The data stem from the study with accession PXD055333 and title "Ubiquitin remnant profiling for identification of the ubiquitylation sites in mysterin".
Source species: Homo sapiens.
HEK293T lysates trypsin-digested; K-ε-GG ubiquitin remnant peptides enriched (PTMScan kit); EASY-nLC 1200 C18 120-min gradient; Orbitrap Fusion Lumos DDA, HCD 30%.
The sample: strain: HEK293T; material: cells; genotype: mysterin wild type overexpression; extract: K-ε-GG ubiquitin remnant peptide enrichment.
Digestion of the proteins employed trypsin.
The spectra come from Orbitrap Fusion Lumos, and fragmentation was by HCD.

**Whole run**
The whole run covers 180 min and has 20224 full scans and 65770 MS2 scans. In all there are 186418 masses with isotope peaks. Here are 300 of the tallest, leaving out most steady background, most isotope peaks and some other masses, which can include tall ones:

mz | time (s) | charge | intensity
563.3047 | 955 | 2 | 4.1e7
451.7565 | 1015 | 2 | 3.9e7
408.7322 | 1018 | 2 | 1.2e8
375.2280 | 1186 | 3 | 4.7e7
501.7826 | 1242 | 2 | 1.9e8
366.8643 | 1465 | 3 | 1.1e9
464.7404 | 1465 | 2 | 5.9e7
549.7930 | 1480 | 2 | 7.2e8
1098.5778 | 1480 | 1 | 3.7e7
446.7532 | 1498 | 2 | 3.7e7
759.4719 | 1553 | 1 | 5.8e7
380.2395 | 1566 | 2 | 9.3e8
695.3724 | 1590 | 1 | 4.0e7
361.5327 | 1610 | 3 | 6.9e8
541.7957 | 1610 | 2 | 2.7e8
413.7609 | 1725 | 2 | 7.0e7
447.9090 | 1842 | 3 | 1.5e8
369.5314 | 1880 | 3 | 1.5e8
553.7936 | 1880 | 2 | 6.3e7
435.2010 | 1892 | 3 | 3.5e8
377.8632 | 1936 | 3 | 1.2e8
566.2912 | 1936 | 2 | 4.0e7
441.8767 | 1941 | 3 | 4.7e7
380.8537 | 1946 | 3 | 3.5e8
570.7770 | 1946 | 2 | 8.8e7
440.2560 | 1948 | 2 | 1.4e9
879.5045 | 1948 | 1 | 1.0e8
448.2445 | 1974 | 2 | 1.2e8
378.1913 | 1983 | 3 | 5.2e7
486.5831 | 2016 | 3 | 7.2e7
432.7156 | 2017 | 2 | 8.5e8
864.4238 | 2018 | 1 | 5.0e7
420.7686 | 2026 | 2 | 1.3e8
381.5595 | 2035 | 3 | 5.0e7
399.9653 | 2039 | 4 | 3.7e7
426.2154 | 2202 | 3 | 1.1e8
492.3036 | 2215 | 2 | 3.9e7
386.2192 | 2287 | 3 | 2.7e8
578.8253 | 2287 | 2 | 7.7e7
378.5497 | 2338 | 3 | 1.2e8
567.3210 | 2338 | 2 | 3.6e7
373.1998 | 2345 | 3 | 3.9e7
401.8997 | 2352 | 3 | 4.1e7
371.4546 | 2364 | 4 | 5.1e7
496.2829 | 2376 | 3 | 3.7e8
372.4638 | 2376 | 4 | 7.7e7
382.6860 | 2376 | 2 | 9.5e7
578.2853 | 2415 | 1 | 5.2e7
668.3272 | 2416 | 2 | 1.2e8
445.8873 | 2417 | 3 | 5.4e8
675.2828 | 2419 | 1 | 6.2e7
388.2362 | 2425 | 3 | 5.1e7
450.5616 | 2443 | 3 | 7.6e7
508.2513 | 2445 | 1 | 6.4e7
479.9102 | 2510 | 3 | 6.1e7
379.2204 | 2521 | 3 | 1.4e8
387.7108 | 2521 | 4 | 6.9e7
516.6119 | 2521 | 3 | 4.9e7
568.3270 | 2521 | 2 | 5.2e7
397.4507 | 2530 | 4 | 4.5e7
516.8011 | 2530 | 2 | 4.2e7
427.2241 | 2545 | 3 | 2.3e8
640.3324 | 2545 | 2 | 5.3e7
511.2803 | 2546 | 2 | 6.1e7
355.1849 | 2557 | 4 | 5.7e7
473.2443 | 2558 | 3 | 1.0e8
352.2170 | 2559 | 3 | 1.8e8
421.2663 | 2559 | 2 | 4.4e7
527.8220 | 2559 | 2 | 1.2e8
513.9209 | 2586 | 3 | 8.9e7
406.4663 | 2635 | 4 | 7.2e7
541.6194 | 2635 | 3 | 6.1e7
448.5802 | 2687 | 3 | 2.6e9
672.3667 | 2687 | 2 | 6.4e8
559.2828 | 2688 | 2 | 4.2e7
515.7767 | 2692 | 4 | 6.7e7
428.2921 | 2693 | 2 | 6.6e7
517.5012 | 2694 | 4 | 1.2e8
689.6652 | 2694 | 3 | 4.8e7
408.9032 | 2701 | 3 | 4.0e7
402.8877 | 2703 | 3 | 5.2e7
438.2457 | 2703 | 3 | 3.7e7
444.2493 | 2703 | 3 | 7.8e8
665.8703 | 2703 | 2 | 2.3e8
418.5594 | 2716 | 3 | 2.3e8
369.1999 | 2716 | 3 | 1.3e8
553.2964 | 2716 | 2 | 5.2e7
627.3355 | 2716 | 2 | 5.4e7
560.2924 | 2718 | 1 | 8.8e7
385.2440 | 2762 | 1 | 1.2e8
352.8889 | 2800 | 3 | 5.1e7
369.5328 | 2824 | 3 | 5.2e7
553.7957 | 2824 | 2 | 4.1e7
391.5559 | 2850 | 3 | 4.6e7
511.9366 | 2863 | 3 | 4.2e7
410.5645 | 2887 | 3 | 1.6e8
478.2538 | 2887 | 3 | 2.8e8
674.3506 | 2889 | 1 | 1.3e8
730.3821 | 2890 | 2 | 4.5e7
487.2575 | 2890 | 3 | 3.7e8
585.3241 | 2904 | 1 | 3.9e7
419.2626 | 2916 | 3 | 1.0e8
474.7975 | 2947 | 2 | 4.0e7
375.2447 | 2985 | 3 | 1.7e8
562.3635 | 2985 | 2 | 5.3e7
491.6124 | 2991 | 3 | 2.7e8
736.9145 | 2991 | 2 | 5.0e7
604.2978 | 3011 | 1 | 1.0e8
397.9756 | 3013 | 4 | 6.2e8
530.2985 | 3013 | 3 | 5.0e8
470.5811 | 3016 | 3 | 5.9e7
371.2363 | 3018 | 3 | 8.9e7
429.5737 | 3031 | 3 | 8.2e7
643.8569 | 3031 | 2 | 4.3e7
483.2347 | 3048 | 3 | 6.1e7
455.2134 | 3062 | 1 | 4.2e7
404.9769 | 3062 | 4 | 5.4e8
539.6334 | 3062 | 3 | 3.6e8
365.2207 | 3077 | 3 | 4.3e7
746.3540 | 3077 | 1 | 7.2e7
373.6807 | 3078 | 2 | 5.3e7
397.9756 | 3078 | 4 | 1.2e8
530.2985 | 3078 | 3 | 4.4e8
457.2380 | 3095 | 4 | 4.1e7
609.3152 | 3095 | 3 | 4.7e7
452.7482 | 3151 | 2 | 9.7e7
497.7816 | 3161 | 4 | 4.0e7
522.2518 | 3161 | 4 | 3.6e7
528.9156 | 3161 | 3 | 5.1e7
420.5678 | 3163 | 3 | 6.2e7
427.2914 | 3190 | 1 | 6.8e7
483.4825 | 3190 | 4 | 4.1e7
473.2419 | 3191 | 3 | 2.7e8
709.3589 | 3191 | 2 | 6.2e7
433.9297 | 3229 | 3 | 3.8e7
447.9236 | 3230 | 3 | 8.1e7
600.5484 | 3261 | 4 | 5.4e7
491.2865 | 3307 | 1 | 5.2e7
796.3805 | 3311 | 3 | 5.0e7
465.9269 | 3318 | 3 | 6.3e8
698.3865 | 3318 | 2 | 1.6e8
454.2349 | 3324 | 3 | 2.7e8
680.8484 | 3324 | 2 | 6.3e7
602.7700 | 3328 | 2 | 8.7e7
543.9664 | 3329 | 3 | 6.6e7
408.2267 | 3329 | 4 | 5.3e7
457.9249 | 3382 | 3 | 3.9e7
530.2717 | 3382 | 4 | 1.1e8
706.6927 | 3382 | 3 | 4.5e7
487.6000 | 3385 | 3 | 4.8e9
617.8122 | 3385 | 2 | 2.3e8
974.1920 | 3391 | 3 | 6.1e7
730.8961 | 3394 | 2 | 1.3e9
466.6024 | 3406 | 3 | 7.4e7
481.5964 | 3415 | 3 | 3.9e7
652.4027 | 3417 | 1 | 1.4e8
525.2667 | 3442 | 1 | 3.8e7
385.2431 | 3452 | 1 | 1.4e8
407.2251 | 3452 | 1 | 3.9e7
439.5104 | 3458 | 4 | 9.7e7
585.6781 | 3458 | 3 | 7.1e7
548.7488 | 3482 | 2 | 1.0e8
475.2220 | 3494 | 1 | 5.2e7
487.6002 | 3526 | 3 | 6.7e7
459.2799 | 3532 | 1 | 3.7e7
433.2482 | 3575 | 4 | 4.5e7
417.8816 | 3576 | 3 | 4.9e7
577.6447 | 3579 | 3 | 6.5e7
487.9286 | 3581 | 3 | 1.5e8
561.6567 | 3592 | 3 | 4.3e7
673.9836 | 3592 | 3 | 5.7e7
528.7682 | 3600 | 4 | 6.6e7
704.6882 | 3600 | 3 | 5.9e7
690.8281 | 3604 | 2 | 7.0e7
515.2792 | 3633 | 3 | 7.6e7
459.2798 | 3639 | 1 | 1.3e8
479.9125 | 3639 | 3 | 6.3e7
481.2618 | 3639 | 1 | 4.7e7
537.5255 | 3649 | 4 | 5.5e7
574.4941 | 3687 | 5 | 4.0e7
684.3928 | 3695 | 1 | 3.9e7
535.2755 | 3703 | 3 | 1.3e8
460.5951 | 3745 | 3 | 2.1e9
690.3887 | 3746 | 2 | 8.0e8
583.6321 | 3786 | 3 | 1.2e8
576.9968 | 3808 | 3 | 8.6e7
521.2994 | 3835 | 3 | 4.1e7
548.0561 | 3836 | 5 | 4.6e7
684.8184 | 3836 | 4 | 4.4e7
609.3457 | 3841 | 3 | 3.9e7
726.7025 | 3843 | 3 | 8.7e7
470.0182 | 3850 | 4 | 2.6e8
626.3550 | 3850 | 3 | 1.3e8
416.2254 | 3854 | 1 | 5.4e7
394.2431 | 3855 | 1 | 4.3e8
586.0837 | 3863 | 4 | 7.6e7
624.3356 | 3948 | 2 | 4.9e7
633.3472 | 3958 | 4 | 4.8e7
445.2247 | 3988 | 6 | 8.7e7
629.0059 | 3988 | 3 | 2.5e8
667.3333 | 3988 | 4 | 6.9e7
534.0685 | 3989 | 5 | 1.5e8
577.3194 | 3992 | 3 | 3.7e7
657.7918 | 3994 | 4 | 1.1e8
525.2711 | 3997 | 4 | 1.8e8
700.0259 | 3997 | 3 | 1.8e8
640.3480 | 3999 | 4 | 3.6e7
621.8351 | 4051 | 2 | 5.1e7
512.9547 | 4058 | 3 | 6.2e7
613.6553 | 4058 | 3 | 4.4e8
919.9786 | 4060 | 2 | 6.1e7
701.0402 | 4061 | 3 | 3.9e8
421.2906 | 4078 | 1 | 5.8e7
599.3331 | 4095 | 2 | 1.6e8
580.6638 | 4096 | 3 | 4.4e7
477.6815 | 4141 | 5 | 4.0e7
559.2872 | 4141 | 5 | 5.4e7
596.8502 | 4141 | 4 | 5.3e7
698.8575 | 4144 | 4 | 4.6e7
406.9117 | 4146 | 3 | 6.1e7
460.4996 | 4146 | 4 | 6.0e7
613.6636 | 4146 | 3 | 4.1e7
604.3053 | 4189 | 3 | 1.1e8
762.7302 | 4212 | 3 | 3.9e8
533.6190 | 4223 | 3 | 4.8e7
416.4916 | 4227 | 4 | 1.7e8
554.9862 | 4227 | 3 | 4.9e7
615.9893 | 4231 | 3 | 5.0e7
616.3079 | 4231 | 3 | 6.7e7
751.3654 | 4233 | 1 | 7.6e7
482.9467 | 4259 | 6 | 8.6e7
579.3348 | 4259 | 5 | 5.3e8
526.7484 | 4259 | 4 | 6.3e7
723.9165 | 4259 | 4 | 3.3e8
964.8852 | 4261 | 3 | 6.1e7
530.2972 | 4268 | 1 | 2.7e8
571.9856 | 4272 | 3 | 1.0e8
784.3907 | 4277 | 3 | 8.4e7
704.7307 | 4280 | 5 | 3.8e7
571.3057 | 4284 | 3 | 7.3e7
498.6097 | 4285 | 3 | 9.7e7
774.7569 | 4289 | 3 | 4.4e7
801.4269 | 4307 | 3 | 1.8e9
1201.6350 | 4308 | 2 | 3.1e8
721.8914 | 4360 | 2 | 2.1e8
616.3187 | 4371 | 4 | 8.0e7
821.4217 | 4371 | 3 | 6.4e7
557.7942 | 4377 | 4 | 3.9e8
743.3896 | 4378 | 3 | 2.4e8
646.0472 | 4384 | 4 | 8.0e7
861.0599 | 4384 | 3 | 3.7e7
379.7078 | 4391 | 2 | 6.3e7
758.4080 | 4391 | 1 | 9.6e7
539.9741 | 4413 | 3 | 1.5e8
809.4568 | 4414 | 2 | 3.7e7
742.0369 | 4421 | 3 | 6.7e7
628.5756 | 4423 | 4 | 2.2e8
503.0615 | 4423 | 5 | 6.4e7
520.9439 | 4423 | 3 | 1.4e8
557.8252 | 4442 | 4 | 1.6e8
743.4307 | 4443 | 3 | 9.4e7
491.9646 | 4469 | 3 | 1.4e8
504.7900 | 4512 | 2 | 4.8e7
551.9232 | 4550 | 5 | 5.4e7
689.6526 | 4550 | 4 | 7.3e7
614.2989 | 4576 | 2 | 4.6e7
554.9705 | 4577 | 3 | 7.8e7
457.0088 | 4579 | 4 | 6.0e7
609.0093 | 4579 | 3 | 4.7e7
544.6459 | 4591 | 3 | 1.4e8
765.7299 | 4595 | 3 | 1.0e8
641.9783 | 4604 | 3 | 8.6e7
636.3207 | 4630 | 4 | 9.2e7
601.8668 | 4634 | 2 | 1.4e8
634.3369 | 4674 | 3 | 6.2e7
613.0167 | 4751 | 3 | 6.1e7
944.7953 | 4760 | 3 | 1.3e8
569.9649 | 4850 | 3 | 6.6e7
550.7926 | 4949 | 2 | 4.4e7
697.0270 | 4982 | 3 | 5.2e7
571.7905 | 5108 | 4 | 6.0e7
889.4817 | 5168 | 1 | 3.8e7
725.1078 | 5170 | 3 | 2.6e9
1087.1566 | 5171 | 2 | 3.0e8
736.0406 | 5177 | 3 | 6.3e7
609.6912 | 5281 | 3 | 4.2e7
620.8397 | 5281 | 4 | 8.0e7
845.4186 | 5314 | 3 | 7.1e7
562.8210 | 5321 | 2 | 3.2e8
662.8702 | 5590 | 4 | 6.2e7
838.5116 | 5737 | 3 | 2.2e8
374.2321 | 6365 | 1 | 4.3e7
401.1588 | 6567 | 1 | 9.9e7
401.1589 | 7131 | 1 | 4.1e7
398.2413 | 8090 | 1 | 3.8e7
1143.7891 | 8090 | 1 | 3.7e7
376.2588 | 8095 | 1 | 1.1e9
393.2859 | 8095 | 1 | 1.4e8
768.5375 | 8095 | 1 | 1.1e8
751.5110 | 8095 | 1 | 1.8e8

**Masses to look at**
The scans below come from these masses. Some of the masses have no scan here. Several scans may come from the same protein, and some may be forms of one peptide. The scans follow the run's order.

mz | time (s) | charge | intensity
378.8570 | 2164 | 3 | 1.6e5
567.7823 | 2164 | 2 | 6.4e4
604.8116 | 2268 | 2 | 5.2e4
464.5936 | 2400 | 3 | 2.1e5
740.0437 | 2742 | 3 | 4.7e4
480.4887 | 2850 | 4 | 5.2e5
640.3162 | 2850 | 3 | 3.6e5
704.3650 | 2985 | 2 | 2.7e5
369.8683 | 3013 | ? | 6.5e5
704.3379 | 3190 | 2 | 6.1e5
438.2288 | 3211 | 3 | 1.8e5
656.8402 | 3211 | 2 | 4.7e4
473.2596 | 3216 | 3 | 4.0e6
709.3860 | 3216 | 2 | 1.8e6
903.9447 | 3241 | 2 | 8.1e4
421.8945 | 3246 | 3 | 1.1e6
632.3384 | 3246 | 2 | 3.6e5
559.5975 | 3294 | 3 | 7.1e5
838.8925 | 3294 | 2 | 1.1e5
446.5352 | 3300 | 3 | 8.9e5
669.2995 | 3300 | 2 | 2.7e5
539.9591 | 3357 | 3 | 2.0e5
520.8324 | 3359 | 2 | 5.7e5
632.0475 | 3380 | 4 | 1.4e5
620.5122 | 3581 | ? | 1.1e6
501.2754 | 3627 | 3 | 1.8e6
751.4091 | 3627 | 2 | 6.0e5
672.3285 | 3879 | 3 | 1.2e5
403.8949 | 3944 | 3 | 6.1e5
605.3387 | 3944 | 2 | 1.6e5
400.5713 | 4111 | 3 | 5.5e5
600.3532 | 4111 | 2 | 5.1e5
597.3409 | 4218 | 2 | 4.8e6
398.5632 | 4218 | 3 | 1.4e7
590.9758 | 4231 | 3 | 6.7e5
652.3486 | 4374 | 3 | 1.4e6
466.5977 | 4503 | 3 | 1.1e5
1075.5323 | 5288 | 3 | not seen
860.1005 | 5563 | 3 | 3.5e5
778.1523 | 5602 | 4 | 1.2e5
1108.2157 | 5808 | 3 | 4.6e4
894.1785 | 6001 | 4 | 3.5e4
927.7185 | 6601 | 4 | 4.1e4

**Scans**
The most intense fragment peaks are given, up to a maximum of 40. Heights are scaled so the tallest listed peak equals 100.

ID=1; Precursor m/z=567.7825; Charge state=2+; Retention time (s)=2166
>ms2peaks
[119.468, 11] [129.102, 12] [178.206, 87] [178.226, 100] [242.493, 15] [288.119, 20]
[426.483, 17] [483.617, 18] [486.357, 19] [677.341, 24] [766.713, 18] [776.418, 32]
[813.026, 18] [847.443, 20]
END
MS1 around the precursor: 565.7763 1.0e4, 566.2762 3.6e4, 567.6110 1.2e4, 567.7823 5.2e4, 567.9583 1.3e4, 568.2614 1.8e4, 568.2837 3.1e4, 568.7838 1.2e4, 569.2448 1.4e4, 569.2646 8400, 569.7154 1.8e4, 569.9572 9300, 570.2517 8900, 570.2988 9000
Proposed sequence: TDAAVEMK(gg)R
Reliability: fairly high
Fragment ions: b3 = 288.119, y4 = 677.341, y5 = 776.418, y6 = 847.443

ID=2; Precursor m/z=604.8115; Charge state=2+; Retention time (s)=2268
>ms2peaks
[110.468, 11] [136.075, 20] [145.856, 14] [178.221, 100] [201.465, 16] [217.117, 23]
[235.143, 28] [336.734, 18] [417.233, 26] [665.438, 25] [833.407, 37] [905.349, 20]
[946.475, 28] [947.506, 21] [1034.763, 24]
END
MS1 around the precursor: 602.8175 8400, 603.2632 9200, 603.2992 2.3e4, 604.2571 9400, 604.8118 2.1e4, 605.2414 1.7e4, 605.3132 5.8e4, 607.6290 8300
Proposed sequence: VYIGEEEK(gg)K
Reliability: medium
Could also be: VYIGEEEKK(gg) (very low)
Same sequence; the site is what is uncertain.
Fragment ions, taking the likeliest candidate: imm Y = 136.075, a2 = 235.143, y6 = 833.407, y7 = 946.475

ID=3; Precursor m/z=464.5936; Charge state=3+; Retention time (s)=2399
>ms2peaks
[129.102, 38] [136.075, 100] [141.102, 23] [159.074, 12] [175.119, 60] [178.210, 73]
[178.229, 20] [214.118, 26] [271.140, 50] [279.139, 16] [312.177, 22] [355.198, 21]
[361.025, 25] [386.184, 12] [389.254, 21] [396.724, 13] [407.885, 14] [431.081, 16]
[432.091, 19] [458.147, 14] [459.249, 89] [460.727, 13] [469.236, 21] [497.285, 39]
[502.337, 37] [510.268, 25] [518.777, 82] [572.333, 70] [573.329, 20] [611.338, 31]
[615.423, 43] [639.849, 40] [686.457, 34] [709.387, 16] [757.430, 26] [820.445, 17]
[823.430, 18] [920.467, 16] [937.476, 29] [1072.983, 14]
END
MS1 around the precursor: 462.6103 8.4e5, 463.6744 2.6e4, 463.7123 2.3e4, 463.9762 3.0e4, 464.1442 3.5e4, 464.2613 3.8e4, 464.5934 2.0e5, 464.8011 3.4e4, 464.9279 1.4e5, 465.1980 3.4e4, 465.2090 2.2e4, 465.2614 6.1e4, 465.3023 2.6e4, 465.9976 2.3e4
Proposed sequence: IK(gg)VNNHLFHR
Reliability: high
Fragment ions: y1 = 175.119, int VN = 214.118, y2 = 312.177, y5++ = 355.198, y3 = 459.249, y7-NH3++ = 460.727, y7++ = 469.236, y8-NH3++ = 510.268, y8++ = 518.777, y4 = 572.333, y9++ = 639.849, y5 = 709.387, b6 = 820.445, y6 = 823.430, y7-NH3 = 920.467, y7 = 937.476

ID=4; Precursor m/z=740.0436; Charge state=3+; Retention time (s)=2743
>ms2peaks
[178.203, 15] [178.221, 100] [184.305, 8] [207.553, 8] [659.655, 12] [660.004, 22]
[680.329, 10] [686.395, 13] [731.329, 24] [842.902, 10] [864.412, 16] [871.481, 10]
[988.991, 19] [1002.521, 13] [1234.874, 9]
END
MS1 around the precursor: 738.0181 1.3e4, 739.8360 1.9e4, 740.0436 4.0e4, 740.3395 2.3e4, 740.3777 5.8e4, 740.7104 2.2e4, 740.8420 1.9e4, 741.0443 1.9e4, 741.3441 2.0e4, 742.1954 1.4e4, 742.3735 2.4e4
Proposed sequence: LQHLK(gg)ESHEMGQALQQAR
Reliability: low
Fragment ions: y6 = 686.395, y8 = 871.481, y16++ = 988.991, y9 = 1002.521

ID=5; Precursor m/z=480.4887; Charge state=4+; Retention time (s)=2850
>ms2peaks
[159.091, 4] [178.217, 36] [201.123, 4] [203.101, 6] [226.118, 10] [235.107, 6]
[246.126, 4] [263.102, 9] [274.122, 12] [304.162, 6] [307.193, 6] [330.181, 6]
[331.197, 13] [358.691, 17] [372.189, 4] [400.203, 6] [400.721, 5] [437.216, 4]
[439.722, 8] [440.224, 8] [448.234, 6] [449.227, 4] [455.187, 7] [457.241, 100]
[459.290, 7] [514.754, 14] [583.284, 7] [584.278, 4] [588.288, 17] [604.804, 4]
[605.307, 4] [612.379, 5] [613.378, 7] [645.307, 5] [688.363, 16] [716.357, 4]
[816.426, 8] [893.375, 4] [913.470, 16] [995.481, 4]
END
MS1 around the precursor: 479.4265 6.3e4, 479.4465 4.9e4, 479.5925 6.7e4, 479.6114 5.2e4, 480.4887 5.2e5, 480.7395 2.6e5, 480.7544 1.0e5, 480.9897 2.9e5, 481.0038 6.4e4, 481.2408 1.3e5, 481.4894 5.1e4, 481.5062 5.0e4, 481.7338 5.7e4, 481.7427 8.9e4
Proposed sequence: LC(cam)EK(gg)VFDPQNDKPSK
Reliability: high
Fragment ions: int PQ = 226.118, int FD-CO = 235.107, a2 = 246.126, int FD = 263.102, b2 = 274.122, y3 = 331.197, int EK(gg) = 372.189, y7-NH3++ = 400.203, b6-H2O++ = 437.216, y8-H2O++ = 448.234, int DPQN = 455.187, y8++ = 457.241, y4 = 459.290, y9++ = 514.754, int PQNDK = 583.284, y10++ = 588.288, b4 = 645.307, y6 = 688.363, y7 = 816.426, y8 = 913.470

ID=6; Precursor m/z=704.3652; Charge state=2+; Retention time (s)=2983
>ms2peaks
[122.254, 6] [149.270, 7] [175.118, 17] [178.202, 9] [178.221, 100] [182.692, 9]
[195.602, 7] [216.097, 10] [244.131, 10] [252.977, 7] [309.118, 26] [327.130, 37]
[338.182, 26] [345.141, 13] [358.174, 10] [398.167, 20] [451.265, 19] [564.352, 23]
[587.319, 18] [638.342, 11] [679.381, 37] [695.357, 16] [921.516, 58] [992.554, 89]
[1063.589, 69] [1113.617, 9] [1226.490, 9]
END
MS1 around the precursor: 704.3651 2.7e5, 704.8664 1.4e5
Proposed sequence: ESQAAK(gg)DLLYR
Reliability: high
Fragment ions: y1 = 175.118, int SQ = 216.097, b3-H2O = 327.130, y2 = 338.182, b3 = 345.141, int K(gg)D = 358.174, b4-H2O = 398.167, y3 = 451.265, y4 = 564.352, y9-H2O++ = 587.319, y5 = 679.381, parent-H2O++ = 695.357, y6 = 921.516, y7 = 992.554, y8 = 1063.589

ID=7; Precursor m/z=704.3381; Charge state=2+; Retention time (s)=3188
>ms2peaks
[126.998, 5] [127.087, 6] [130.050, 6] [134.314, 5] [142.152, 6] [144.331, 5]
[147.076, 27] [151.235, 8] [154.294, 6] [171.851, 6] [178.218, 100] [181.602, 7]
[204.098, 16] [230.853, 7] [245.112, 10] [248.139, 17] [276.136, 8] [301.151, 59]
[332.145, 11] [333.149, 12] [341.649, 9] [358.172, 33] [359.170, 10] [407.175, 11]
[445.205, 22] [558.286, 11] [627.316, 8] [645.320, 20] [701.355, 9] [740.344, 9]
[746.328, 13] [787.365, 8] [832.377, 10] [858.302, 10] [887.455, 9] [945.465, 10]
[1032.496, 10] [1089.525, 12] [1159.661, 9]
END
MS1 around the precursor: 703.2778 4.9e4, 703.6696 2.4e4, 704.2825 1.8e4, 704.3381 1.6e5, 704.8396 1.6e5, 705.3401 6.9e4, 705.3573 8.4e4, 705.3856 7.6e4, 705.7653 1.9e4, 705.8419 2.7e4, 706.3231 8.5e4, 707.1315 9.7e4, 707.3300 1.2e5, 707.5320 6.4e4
Proposed sequence: QFMNK(gg)SLSGPGQ
Reliability: high
Fragment ions: y1-NH3 = 130.050, y1 = 147.076, y2 = 204.098, a2 = 248.139, b2 = 276.136, y3 = 301.151, y4 = 358.172, b3 = 407.175, y5 = 445.205, y6 = 558.286, y7-H2O = 627.316, y7 = 645.320, b5-NH3 = 746.328, b6-H2O = 832.377, y8 = 887.455, b7-H2O = 945.465, b8-H2O = 1032.496, b9-H2O = 1089.525

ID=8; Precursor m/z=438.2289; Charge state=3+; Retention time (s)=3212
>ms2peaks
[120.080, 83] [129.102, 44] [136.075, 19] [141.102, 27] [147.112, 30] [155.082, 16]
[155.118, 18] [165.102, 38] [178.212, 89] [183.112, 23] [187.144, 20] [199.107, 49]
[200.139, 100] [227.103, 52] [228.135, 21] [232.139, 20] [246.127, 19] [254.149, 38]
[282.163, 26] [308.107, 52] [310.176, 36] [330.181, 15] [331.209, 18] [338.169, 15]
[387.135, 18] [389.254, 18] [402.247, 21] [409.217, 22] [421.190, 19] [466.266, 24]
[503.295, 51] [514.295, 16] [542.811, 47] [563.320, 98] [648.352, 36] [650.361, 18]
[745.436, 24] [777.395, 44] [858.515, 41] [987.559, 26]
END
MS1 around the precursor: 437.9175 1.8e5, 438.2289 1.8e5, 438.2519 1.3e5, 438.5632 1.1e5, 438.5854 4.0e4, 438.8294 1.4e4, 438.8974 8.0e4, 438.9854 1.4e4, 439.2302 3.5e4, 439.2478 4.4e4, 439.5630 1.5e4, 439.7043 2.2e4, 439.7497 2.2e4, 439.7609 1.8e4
Proposed sequence: FC(cam)LSK(gg)PGVYK
Reliability: high
Fragment ions: imm F = 120.080, y1-H2O = 129.102, imm Y = 136.075, y1 = 147.112, int PGV = 254.149, y5++ = 282.163, b2 = 308.107, y2 = 310.176, b3 = 421.190, y4 = 466.266, y8++ = 503.295, y5 = 563.320, y8-H2O = 987.559

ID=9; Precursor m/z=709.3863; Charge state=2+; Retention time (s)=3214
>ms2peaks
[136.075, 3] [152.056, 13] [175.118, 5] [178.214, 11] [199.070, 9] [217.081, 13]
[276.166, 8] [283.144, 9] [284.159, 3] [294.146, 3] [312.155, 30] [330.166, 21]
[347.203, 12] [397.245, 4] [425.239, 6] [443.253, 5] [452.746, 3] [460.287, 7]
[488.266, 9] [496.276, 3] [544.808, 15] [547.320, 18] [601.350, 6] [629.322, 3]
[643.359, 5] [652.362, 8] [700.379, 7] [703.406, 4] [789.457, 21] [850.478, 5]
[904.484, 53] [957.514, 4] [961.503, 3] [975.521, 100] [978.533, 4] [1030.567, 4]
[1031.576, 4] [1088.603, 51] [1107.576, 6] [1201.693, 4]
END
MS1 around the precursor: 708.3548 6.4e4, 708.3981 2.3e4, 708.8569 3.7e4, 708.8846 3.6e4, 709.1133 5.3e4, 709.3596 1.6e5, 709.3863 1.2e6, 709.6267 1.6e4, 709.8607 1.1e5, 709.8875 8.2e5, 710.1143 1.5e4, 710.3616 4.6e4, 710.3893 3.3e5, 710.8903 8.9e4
Proposed sequence: ESILADK(gg)SLATR
Reliability: high
Fragment ions: y1 = 175.118, b2-H2O = 199.070, b2 = 217.081, y2 = 276.166, b3-H2O = 312.155, b3 = 330.166, y3 = 347.203, b4-H2O = 425.239, b4 = 443.253, y7++ = 452.746, y4 = 460.287, y8++ = 488.266, b5-H2O = 496.276, y9++ = 544.808, y5 = 547.320, y10++ = 601.350, parent-H2O++ = 700.379, y6 = 789.457, y7 = 904.484, y8-H2O = 957.514, y8 = 975.521, y9 = 1088.603, y10 = 1201.693

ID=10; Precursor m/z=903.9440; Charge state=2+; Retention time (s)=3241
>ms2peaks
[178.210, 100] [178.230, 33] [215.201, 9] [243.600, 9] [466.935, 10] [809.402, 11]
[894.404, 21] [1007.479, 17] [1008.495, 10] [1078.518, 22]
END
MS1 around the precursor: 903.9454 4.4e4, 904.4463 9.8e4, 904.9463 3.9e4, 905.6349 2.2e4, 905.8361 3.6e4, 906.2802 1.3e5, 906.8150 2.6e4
Proposed sequence: TAQWK(gg)ALSMNTENAK
Reliability: low
Fragment ions: y13-NH3++ = 809.402, y8 = 894.404, y9 = 1007.479, y10 = 1078.518

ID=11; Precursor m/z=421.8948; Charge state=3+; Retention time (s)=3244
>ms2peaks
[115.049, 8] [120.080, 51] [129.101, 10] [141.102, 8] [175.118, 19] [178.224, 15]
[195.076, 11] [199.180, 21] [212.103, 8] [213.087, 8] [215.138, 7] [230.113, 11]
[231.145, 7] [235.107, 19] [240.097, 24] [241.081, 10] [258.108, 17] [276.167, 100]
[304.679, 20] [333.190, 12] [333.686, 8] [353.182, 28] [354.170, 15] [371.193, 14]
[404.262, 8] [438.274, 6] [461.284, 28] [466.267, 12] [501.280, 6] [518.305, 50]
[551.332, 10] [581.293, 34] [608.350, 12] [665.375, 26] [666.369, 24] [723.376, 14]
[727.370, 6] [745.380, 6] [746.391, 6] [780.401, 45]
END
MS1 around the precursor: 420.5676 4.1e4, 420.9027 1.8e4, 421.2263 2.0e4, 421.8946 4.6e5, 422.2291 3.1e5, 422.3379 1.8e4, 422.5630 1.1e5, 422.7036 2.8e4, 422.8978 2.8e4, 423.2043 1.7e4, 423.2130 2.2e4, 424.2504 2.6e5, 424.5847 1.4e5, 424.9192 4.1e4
Proposed sequence: QELIDFK(gg)TR
Reliability: high
Fragment ions: imm F = 120.080, y1 = 175.118, a2 = 230.113, b2-H2O = 240.097, b2-NH3 = 241.081, b2 = 258.108, y2 = 276.167, y4++ = 333.190, b3-H2O = 353.182, b3-NH3 = 354.170, b3 = 371.193, b4-H2O = 466.267, y3-NH3 = 501.280, y3 = 518.305, b5-H2O = 581.293, y4 = 665.375, y5 = 780.401

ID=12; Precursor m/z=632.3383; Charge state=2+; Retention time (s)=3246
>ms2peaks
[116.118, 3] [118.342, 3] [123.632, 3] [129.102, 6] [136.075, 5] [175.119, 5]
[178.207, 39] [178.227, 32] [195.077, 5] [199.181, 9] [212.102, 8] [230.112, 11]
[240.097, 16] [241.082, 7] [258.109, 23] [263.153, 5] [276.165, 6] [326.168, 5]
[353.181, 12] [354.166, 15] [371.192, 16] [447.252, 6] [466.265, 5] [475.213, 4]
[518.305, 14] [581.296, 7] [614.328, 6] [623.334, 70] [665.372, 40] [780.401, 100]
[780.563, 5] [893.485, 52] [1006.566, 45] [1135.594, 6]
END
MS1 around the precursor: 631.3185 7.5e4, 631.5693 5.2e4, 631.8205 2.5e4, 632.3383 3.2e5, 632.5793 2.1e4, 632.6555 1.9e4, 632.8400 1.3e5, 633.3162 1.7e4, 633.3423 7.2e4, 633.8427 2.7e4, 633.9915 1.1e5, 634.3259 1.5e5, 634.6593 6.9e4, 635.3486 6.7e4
Same neutral mass as scan 11, at another charge and at about the same time. Recurring here: that scan's b2, b3, y1, y2, y3, y4 and y5.
Proposed sequence: QELIDFK(gg)TR
Reliability: high
Fragment ions: y1 = 175.119, a2 = 230.112, b2-H2O = 240.097, b2-NH3 = 241.082, b2 = 258.109, y2 = 276.165, b3-H2O = 353.181, b3-NH3 = 354.166, b3 = 371.192, y6++ = 447.252, b4-H2O = 466.265, y3 = 518.305, b5-H2O = 581.296, parent-H2O++ = 623.334, y4 = 665.372, y5 = 780.401, y6 = 893.485, y7 = 1006.566, y8 = 1135.594

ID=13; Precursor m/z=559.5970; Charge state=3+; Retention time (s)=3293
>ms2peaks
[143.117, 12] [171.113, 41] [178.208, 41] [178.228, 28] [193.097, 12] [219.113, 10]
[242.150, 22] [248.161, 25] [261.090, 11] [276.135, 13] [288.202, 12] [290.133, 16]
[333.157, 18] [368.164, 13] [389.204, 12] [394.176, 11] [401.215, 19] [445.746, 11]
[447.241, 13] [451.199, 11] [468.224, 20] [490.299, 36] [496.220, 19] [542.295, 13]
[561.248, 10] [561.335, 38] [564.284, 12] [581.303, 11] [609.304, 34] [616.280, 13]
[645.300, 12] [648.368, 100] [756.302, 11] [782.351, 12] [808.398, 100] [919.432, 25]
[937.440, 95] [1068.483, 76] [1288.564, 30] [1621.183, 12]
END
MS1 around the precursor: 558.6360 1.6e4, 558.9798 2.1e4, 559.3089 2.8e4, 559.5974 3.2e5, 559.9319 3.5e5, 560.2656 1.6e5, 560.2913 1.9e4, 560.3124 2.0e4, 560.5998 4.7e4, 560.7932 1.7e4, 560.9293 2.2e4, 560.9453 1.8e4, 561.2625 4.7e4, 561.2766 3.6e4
Proposed sequence: IGAFGYMEC(cam)SAK(gg)TK
Reliability: high
Fragment ions: a2 = 143.117, b2 = 171.113, int AF = 219.113, b3 = 242.150, y2 = 248.161, int ME = 261.090, int GAF = 276.135, int GAFG = 333.157, int FGY = 368.164, int SAK(gg) = 401.215, y3 = 490.299, int C(cam)SAK(gg) = 561.248, y4 = 561.335, b6 = 609.304, y9++ = 616.280, y5 = 648.368, y13++ = 782.351, y6 = 808.398, y7-H2O = 919.432, y7 = 937.440, y8 = 1068.483, y10 = 1288.564

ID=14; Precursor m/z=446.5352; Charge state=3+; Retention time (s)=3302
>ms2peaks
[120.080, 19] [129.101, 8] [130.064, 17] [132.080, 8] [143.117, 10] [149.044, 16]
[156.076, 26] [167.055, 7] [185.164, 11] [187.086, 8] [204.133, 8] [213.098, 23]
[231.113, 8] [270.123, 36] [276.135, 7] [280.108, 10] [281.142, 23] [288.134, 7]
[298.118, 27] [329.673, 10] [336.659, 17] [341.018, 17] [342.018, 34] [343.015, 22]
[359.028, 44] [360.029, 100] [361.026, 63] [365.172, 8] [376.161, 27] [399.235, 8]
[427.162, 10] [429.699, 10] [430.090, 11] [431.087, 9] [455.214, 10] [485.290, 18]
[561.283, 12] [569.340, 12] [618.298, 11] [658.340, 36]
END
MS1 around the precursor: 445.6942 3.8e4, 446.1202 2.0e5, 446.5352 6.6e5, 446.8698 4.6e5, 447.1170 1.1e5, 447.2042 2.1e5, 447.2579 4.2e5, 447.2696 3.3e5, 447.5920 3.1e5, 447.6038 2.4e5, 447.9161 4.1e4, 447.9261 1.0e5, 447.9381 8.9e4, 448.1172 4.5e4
Proposed sequence: EWEFQK(gg)YGH
Reliability: high
Fragment ions: imm F = 120.080, y1 = 156.076, y2 = 213.098, a2 = 288.134, b2-H2O = 298.118, y5-NH3++ = 365.172, y3 = 376.161, b3-H2O = 427.162, y4 = 618.298

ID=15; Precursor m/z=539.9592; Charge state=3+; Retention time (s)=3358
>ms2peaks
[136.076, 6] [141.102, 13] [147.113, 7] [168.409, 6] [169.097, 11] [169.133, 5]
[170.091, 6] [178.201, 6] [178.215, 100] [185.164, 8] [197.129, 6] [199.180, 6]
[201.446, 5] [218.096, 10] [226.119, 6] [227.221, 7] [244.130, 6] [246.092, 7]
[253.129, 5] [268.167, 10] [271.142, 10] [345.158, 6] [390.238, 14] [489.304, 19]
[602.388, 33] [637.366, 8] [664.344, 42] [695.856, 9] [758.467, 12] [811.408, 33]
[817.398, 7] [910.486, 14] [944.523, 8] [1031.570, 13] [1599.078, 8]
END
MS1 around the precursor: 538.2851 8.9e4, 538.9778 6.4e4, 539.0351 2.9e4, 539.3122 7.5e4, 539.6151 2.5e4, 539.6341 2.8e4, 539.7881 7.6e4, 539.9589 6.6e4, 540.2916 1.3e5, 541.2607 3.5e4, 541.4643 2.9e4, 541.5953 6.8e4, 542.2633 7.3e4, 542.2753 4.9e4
Proposed sequence: NMVK(gg)SADGVIVSGVK
Reliability: high
Fragment ions: y1 = 147.113, a2 = 218.096, int VSG-H2O = 226.119, int VSG = 244.130, b2 = 246.092, b3 = 345.158, y4 = 390.238, y5 = 489.304, y6 = 602.388, y12++ = 637.366, y8 = 758.467, y10 = 944.523, y11 = 1031.570

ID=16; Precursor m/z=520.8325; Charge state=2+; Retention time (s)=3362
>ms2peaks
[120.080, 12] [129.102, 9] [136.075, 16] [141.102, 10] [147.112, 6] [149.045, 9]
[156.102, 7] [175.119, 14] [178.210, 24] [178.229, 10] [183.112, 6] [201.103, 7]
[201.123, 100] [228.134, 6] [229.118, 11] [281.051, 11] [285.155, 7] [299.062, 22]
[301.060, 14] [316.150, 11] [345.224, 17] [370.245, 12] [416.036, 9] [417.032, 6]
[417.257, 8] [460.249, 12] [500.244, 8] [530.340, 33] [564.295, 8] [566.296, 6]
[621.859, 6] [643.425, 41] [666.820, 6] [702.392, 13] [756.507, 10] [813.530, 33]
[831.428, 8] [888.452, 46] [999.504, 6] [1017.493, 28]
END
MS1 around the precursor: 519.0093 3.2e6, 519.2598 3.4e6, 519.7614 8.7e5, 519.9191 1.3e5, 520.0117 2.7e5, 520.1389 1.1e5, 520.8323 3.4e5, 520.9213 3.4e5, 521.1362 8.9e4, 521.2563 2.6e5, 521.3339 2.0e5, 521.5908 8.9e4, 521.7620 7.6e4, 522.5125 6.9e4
Proposed sequence: GGLGLILK(gg)R
Reliability: high
Fragment ions: y1 = 175.119, b3 = 228.134, b4 = 285.155, y5-NH3++ = 370.245, y2 = 417.257, y3 = 530.340, y4 = 643.425, y5 = 756.507, y6 = 813.530

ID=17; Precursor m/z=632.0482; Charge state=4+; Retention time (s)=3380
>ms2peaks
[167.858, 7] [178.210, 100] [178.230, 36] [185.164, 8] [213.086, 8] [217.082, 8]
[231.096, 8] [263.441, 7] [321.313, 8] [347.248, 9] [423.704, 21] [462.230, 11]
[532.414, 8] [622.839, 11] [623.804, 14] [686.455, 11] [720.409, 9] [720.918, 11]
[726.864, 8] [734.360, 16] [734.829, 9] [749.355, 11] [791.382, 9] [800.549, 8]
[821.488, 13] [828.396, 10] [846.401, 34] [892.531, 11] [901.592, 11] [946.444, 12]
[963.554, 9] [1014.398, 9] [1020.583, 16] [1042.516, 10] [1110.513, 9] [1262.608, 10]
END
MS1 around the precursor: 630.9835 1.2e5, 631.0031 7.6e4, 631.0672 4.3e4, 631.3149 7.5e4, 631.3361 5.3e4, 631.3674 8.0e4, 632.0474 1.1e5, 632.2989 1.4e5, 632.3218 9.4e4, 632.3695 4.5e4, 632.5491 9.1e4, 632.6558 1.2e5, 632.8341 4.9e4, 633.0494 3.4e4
Proposed sequence: ASEEAFVKESK(gg)EETPGTEWEK
Reliability: very low
Could also be: ASEEAFVK(gg)ESKEETPGTEWEK (very low)
Same sequence; the site is what is uncertain.
Fragment ions, taking the likeliest candidate: y7++ = 423.704, y3 = 462.230, y6 = 749.355, y7-H2O = 828.396, y7 = 846.401, y18-H2O++ = 1110.513

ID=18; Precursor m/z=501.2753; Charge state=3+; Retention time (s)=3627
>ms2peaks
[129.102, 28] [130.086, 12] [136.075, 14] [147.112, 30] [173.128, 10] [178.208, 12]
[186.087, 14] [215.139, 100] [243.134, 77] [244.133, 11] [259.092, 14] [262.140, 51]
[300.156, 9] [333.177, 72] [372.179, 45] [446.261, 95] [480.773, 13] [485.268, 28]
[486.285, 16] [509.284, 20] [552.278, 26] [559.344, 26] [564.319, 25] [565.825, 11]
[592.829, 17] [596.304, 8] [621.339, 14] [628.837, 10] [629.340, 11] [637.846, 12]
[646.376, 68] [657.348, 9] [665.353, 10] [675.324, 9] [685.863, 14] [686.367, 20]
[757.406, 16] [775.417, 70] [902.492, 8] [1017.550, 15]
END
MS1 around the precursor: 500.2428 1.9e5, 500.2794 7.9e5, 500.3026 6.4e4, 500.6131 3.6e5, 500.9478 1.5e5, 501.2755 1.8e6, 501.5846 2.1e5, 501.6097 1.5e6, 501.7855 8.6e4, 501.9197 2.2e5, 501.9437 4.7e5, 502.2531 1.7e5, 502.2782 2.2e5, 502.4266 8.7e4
Proposed sequence: LEELK(gg)ESILADK
Reliability: high
Fragment ions: y1-H2O = 129.102, y1-NH3 = 130.086, y1 = 147.112, a2 = 215.139, b2 = 243.134, y2-H2O = 244.133, int EE = 259.092, y2 = 262.140, int LAD = 300.156, y3 = 333.177, b3 = 372.179, y4 = 446.261, int ELK(gg) = 485.268, y8++ = 509.284, y5 = 559.344, y9++ = 565.825, y10-H2O++ = 621.339, y6 = 646.376, y11-H2O++ = 685.863, y11-H2O++ 13C = 686.367, y7-H2O = 757.406, y7 = 775.417, y8 = 1017.550

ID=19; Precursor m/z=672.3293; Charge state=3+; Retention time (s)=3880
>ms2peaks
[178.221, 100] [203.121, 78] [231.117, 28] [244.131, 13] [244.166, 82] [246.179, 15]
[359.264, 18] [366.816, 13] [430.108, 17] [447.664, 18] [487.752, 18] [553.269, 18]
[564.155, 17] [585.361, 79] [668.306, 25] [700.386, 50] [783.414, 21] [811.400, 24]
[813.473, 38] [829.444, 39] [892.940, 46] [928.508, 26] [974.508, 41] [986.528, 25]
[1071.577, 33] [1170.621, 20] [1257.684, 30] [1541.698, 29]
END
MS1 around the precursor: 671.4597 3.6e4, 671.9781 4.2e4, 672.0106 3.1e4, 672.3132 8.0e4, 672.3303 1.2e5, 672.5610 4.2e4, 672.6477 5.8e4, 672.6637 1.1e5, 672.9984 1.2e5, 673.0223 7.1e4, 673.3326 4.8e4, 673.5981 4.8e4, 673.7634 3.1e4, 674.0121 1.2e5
Proposed sequence: VMYGFC(cam)SVK(gg)DSQAALPK
Reliability: fairly high
Fragment ions: a2 = 203.121, b2 = 231.117, y2 = 244.166, y14++ = 811.400, y8 = 829.444, y15++ = 892.940, y9 = 1071.577, y11 = 1257.684

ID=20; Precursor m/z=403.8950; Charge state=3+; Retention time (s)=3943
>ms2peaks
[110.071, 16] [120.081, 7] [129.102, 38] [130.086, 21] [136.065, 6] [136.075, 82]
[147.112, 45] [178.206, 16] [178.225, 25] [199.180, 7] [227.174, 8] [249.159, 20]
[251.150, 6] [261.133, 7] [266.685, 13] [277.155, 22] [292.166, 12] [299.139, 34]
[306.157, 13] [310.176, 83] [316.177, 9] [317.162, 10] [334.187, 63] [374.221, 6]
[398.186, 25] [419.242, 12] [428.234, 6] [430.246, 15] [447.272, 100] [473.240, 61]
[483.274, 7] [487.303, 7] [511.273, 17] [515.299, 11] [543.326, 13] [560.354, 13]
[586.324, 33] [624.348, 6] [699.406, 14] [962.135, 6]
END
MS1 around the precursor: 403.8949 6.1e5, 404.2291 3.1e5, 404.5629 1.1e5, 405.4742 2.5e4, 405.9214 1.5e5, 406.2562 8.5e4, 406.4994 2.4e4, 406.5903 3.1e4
Proposed sequence: M(ox)IHILLYYK
Reliability: high
Fragment ions: imm H = 110.071, y1-H2O = 129.102, y1-NH3 = 130.086, imm Y = 136.075, y1 = 147.112, int IL-CO = 199.180, int IL = 227.174, int LY-CO = 249.159, int IH = 251.150, int LY = 277.155, y2-H2O = 292.166, y2 = 310.176, b3-CH4SO = 334.187, b3 = 398.186, b4-CH4SO = 447.272, y3 = 473.240, a4 = 483.274, b4 = 511.273, b5-CH4SO = 560.354, y4 = 586.324, b5 = 624.348, y5 = 699.406

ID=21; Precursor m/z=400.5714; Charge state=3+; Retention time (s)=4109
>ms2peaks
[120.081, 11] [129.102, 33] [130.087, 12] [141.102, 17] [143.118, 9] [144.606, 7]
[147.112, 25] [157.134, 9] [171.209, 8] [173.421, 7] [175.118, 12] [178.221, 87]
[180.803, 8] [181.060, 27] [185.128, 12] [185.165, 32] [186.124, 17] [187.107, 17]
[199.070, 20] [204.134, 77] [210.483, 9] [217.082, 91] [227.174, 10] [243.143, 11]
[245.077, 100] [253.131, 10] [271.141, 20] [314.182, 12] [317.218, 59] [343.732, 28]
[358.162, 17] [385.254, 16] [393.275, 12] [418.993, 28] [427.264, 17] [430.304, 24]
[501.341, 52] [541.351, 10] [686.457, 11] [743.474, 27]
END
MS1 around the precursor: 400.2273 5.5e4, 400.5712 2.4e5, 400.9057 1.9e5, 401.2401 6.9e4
Proposed sequence: DEIVK(gg)ALLGK
Reliability: high
Fragment ions: y1-H2O = 129.102, y1-NH3 = 130.087, y1 = 147.112, int AL-CO = 157.134, int AL = 185.128, y2-H2O = 186.124, y2-NH3 = 187.107, y2 = 204.134, a2 = 217.082, int LL = 227.174, b2 = 245.077, int K(gg)A = 314.182, y3 = 317.218, b3 = 358.162, int K(gg)AL = 427.264, y4 = 430.304, y5 = 501.341, y6 = 743.474

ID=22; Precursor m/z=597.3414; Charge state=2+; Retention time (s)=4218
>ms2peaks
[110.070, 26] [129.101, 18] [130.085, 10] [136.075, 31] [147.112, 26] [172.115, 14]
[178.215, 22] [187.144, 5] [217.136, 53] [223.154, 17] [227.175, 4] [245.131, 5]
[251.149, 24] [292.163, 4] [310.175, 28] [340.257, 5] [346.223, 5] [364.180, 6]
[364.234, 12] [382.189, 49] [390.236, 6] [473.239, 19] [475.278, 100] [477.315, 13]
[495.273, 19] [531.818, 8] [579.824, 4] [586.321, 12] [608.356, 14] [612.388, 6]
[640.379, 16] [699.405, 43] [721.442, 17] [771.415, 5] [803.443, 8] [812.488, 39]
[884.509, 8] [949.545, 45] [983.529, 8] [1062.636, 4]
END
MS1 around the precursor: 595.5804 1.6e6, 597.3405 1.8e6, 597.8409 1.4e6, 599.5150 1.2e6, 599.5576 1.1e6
Compared with scan 20, this peptide measures about 15.99 Da lighter. Shared peaks include scan 20's y1, y2, y3, y4 and y5. Moved by the same mass: scan 20's b3 to 382.189, b4 to 495.273, b5 to 608.356.
Proposed sequence: MIHILLYYK
Reliability: high
Fragment ions: imm H = 110.070, y1-H2O = 129.101, y1-NH3 = 130.085, imm Y = 136.075, y1 = 147.112, a2 = 217.136, int IH-CO = 223.154, int IL = 227.175, b2 = 245.131, int IH = 251.149, y2-H2O = 292.163, y2 = 310.175, int ILL = 340.257, b3-H2O = 364.180, int IHI = 364.234, b3 = 382.189, int LLY = 390.236, y3 = 473.239, y7++ = 475.278, int IHIL = 477.315, b4 = 495.273, y8++ = 531.818, y4 = 586.321, b5 = 608.356, y5 = 699.405, b6 = 721.442, y6 = 812.488, b7 = 884.509, y7 = 949.545, y8 = 1062.636

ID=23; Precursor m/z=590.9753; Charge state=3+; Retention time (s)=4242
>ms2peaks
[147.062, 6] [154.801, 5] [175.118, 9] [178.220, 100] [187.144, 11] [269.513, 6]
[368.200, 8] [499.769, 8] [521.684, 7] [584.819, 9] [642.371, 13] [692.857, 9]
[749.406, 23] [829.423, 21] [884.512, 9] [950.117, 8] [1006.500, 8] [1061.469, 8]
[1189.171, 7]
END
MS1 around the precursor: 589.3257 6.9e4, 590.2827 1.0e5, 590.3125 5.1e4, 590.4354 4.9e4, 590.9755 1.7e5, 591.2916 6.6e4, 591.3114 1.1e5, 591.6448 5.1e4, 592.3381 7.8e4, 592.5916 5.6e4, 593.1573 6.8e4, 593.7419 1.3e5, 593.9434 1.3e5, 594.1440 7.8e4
Proposed sequence: IC(cam)LTDHFK(gg)PLWAR
Reliability: high
Fragment ions: y1 = 175.118, y8++ = 584.819, y5 = 642.371, y10++ = 692.857, y11++ = 749.406, y12++ = 829.423, y6 = 884.512

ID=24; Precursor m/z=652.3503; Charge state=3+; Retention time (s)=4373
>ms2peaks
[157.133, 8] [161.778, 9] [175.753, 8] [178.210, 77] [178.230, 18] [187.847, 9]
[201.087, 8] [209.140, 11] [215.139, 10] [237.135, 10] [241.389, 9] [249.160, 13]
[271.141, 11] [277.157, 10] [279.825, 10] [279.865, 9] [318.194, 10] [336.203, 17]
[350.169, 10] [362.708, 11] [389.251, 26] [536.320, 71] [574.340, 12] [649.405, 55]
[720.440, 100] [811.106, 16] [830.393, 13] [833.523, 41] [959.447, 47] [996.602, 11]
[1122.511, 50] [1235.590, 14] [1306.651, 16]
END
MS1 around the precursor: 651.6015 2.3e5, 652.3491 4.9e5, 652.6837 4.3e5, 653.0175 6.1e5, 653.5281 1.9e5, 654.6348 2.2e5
Proposed sequence: MKQELEAEYLAIFK(gg)K
Reliability: fairly high
Could also be: MKQELEAEYLAIFKK(gg) (very low)
Same sequence; the site is what is uncertain.
Fragment ions, taking the likeliest candidate: int EA = 201.087, int YL-CO = 249.160, int YL = 277.157, y2 = 389.251, y3 = 536.320, y4 = 649.405, y5 = 720.440, b7 = 830.393, y6 = 833.523, b8 = 959.447, y7 = 996.602, b9 = 1122.511, b10 = 1235.590, b11 = 1306.651

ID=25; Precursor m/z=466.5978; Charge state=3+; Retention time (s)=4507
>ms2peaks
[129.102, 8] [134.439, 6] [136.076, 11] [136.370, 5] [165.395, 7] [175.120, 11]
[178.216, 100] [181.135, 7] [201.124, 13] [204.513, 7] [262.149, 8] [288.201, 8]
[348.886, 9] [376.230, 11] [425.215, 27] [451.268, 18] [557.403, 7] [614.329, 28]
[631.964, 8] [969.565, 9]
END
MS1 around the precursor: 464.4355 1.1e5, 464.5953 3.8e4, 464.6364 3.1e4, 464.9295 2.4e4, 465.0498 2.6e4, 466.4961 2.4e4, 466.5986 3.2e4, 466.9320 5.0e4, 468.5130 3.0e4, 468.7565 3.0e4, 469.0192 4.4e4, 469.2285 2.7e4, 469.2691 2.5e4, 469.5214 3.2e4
Proposed sequence: LSDLLK(gg)YYLR
Reliability: high
Fragment ions: imm Y = 136.076, y1 = 175.120, b2 = 201.124, y2 = 288.201, y3 = 451.268, y4 = 614.329, y6 = 969.565

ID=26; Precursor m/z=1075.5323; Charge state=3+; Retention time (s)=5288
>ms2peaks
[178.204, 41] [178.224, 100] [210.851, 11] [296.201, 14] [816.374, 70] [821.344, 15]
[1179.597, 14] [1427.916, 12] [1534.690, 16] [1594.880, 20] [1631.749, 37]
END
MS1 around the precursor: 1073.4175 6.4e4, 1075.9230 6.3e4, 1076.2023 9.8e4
Proposed sequence: ITVTPSSK(gg)ELLFYPPSMEAVVSGESC(cam)PGK
Reliability: low
Fragment ions: b3-H2O = 296.201, y16++ = 816.374, y8 = 821.344, y15 = 1534.690, y16 = 1631.749

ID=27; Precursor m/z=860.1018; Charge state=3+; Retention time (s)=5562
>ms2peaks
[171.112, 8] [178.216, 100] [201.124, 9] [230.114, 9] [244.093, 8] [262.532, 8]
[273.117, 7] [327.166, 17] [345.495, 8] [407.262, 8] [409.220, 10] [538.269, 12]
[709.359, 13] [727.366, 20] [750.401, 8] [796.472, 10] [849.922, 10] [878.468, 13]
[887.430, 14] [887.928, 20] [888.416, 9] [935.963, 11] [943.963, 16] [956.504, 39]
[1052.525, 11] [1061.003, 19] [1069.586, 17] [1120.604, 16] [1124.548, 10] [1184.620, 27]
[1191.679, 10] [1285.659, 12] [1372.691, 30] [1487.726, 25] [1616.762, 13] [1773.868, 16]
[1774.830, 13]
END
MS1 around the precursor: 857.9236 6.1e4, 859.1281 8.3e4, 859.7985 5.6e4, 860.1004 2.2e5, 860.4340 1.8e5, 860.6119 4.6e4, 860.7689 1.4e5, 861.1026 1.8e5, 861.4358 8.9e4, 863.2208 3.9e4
Proposed sequence: IGSSLYALGTQDSTDIC(cam)K(gg)FFLK
Reliability: high
Fragment ions: b2 = 171.112, int SL = 201.124, int TQ = 230.114, int QD = 244.093, b4-H2O = 327.166, y3 = 407.262, y5 = 796.472, y13-H2O++ = 849.922, y14++ = 887.430, y14++ 13C = 887.928, y15++ = 943.963, y6 = 956.504, y17-NH3++ = 1052.525, y17++ = 1061.003, y7 = 1069.586, y8 = 1184.620, y9 = 1285.659, y10 = 1372.691, y11 = 1487.726, y14 = 1773.868

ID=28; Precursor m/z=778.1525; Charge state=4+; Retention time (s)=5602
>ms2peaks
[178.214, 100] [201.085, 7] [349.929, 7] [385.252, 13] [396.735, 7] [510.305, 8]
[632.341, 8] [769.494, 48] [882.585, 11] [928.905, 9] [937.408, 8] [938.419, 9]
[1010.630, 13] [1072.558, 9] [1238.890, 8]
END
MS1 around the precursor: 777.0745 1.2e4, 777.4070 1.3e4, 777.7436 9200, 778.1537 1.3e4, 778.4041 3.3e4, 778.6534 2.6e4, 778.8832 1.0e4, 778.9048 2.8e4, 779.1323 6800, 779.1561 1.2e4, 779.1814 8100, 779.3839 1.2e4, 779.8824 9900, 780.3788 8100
Proposed sequence: M(ox)LQDDDDTVHLPFEGGSLLQIPVK(gg)ALK
Reliability: low
Fragment ions: y6++ = 385.252, int PVK(gg)A = 510.305, y6 = 769.494, y7 = 882.585, b17++ = 937.408, y8 = 1010.630

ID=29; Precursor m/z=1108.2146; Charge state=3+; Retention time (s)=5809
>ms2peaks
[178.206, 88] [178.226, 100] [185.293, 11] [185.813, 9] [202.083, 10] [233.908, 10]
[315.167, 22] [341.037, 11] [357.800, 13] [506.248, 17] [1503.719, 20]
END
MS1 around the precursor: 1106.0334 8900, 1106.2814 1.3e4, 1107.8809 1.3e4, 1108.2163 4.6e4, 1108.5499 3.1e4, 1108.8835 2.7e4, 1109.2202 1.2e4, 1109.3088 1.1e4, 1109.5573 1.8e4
Proposed sequence: SNLLTQDNGILTFSNLSPGQYYFK(gg)PMMK with an M+1 precursor
Reliability: low
Fragment ions: b2 = 202.083, b3 = 315.167, y4 = 506.248, y11 = 1503.719

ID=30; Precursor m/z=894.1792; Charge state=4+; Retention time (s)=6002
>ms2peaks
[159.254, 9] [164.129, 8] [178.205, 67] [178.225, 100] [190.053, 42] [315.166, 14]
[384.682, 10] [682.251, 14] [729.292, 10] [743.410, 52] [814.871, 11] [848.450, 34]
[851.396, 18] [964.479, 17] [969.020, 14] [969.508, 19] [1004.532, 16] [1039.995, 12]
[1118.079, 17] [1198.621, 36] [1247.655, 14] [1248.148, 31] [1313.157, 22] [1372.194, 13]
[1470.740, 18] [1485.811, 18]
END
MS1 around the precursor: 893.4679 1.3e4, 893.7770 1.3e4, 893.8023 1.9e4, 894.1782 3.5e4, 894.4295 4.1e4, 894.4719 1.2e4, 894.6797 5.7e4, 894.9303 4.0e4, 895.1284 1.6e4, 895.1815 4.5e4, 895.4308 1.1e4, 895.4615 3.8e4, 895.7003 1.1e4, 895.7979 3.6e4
Proposed sequence: (ac)-M(ox)EGC(cam)VSNLMVC(cam)NLAYSGK(gg)LEELKESILADK
Reliability: very low
Could also be: (ac)-M(ox)EGC(cam)VSNLMVC(cam)NLAYSGKLEELK(gg)ESILADK (very low); (ac)-M(ox)EGC(cam)VSNLMVC(cam)NLAYSGKLEELKESILADK(gg) (very low)
Same sequence; the site is what is uncertain.
Fragment ions, taking the likeliest candidate: b1 = 190.053, y3-H2O = 315.166, y16++ = 969.020, y17++ = 1004.532, y19++ = 1118.079, y21++ = 1247.655, y21++ 13C = 1248.148, y22++ = 1313.157

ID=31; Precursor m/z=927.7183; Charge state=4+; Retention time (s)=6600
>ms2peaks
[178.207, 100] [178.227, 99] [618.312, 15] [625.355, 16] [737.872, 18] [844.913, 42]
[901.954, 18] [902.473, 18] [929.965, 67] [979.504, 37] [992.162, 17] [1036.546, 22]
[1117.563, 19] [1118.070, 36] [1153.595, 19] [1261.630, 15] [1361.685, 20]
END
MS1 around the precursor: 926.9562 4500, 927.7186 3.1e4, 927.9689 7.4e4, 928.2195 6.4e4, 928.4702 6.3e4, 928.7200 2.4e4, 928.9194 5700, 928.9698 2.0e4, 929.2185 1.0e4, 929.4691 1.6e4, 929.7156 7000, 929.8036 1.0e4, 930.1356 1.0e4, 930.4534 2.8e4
Proposed sequence: FQSAAIGALQEASEAYLVGLFEDTNLC(cam)AIHAK(gg)R
Reliability: low
Fragment ions: b6 = 618.312, y4 = 625.355, y13++ = 844.913, y15++ = 929.965, y16++ = 979.504, y18++ = 1117.563, y18++ 13C = 1118.070

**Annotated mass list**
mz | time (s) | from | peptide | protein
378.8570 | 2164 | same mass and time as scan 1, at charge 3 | TDAAVEMK(gg)R | DBN1
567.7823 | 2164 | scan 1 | TDAAVEMK(gg)R | DBN1
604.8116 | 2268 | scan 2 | VYIGEEEK(gg)K (site uncertain) | PIP4K2C
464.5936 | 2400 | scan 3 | IK(gg)VNNHLFHR | PIP4K2C
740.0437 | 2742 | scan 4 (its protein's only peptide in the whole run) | LQHLK(gg)ESHEMGQALQQAR (uncertain) | SPAG5, if the peptide is right (rests on one peptide)
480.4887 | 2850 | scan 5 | LC(cam)EK(gg)VFDPQNDKPSK | ARPC3
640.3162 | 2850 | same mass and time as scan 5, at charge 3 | LC(cam)EK(gg)VFDPQNDKPSK | ARPC3
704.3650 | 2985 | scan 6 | ESQAAK(gg)DLLYR | SNX6
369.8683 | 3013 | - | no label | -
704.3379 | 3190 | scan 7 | QFMNK(gg)SLSGPGQ | ARPC3
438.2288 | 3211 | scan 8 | FC(cam)LSK(gg)PGVYK | NOMO2 (or a close relative)
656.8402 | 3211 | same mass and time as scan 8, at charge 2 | FC(cam)LSK(gg)PGVYK | NOMO2 (or a close relative)
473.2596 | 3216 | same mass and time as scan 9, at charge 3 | ESILADK(gg)SLATR | PSMD10
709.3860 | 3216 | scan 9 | ESILADK(gg)SLATR | PSMD10
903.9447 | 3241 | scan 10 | TAQWK(gg)ALSMNTENAK (uncertain) | SLC4A7 (or a close relative), if the peptide is right
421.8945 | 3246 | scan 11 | QELIDFK(gg)TR | SNX6
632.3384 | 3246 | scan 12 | QELIDFK(gg)TR | SNX6
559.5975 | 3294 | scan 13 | IGAFGYMEC(cam)SAK(gg)TK | RHOA
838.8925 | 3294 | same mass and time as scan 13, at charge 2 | IGAFGYMEC(cam)SAK(gg)TK | RHOA
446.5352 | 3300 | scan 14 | EWEFQK(gg)YGH | RBX1
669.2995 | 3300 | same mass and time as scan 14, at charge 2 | EWEFQK(gg)YGH | RBX1
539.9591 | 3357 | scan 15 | NMVK(gg)SADGVIVSGVK | SNX6
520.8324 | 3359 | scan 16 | GGLGLILK(gg)R | PSMD10
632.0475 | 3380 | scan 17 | ASEEAFVKESK(gg)EETPGTEWEK (only a guess) | CLTB, if the peptide is right
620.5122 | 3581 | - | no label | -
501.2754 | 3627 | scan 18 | LEELK(gg)ESILADK | PSMD10
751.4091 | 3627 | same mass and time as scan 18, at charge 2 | LEELK(gg)ESILADK | PSMD10
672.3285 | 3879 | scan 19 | VMYGFC(cam)SVK(gg)DSQAALPK | DBN1
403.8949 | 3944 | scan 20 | M(ox)IHILLYYK | PSMD10
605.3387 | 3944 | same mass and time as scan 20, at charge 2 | M(ox)IHILLYYK | PSMD10
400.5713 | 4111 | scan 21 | DEIVK(gg)ALLGK | PSMD10
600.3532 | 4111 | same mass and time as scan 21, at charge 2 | DEIVK(gg)ALLGK | PSMD10
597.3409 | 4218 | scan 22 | MIHILLYYK | PSMD10
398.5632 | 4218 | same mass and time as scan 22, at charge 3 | MIHILLYYK | PSMD10
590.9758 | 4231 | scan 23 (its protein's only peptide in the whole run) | IC(cam)LTDHFK(gg)PLWAR | UFC1 (rests on one peptide)
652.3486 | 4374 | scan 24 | MKQELEAEYLAIFK(gg)K (site uncertain) | SNX6 (or a close relative)
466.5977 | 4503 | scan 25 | LSDLLK(gg)YYLR | SNX6
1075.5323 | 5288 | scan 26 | ITVTPSSK(gg)ELLFYPPSMEAVVSGESC(cam)PGK (uncertain) | NOMO2 (or a close relative), if the peptide is right
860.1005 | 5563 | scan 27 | IGSSLYALGTQDSTDIC(cam)K(gg)FFLK | SNX6
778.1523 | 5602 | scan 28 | M(ox)LQDDDDTVHLPFEGGSLLQIPVK(gg)ALK (uncertain) | SLC4A7 (or a close relative), if the peptide is right
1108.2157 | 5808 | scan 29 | SNLLTQDNGILTFSNLSPGQYYFK(gg)PMMK with an M+1 precursor (uncertain) | NOMO2 (or a close relative), if the peptide is right
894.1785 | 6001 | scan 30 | (ac)-M(ox)EGC(cam)VSNLMVC(cam)NLAYSGK(gg)LEELKESILADK (only a guess) | PSMD10, if the peptide is right
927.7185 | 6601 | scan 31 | FQSAAIGALQEASEAYLVGLFEDTNLC(cam)AIHAK(gg)R (uncertain) | H3-3A, if the peptide is right

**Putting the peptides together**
- Scans 1 and 19: 2 peptides of Drebrin (DBN1, Q16643). These scans cover residues 63-79 and 166-174 of its 649 residues.
- Scans 2 and 3: 2 peptides of Phosphatidylinositol 5-phosphate 4-kinase type-2 gamma (PIP4K2C, Q8TBX8). These scans cover residues 82-91 and 252-260 of its 421 residues.
- Scans 5 and 7: 2 peptides of Actin-related protein 2/3 complex subunit 3 (ARPC3, O15145). These scans cover residues 144-158 and 167-178 of its 178 residues.
- Scans 6, 11, 12, 15, 24, 25 and 27: 6 peptides of Sorting nexin-6 (SNX6, Q9UNH7). These scans cover residues 125-139, 190-204, 248-269, 292-312 and 360-368 of its 406 residues. 1 of the peptides could also come from a close relative.
- Scans 9, 16, 18, 20, 21 and 22: 5 peptides of 26S proteasome non-ATPase regulatory subunit 10 (PSMD10, O75832). These scans cover residues 19-35, 86-95, 154-162 and 214-222 of its 226 residues. Scan 30 may belong here too.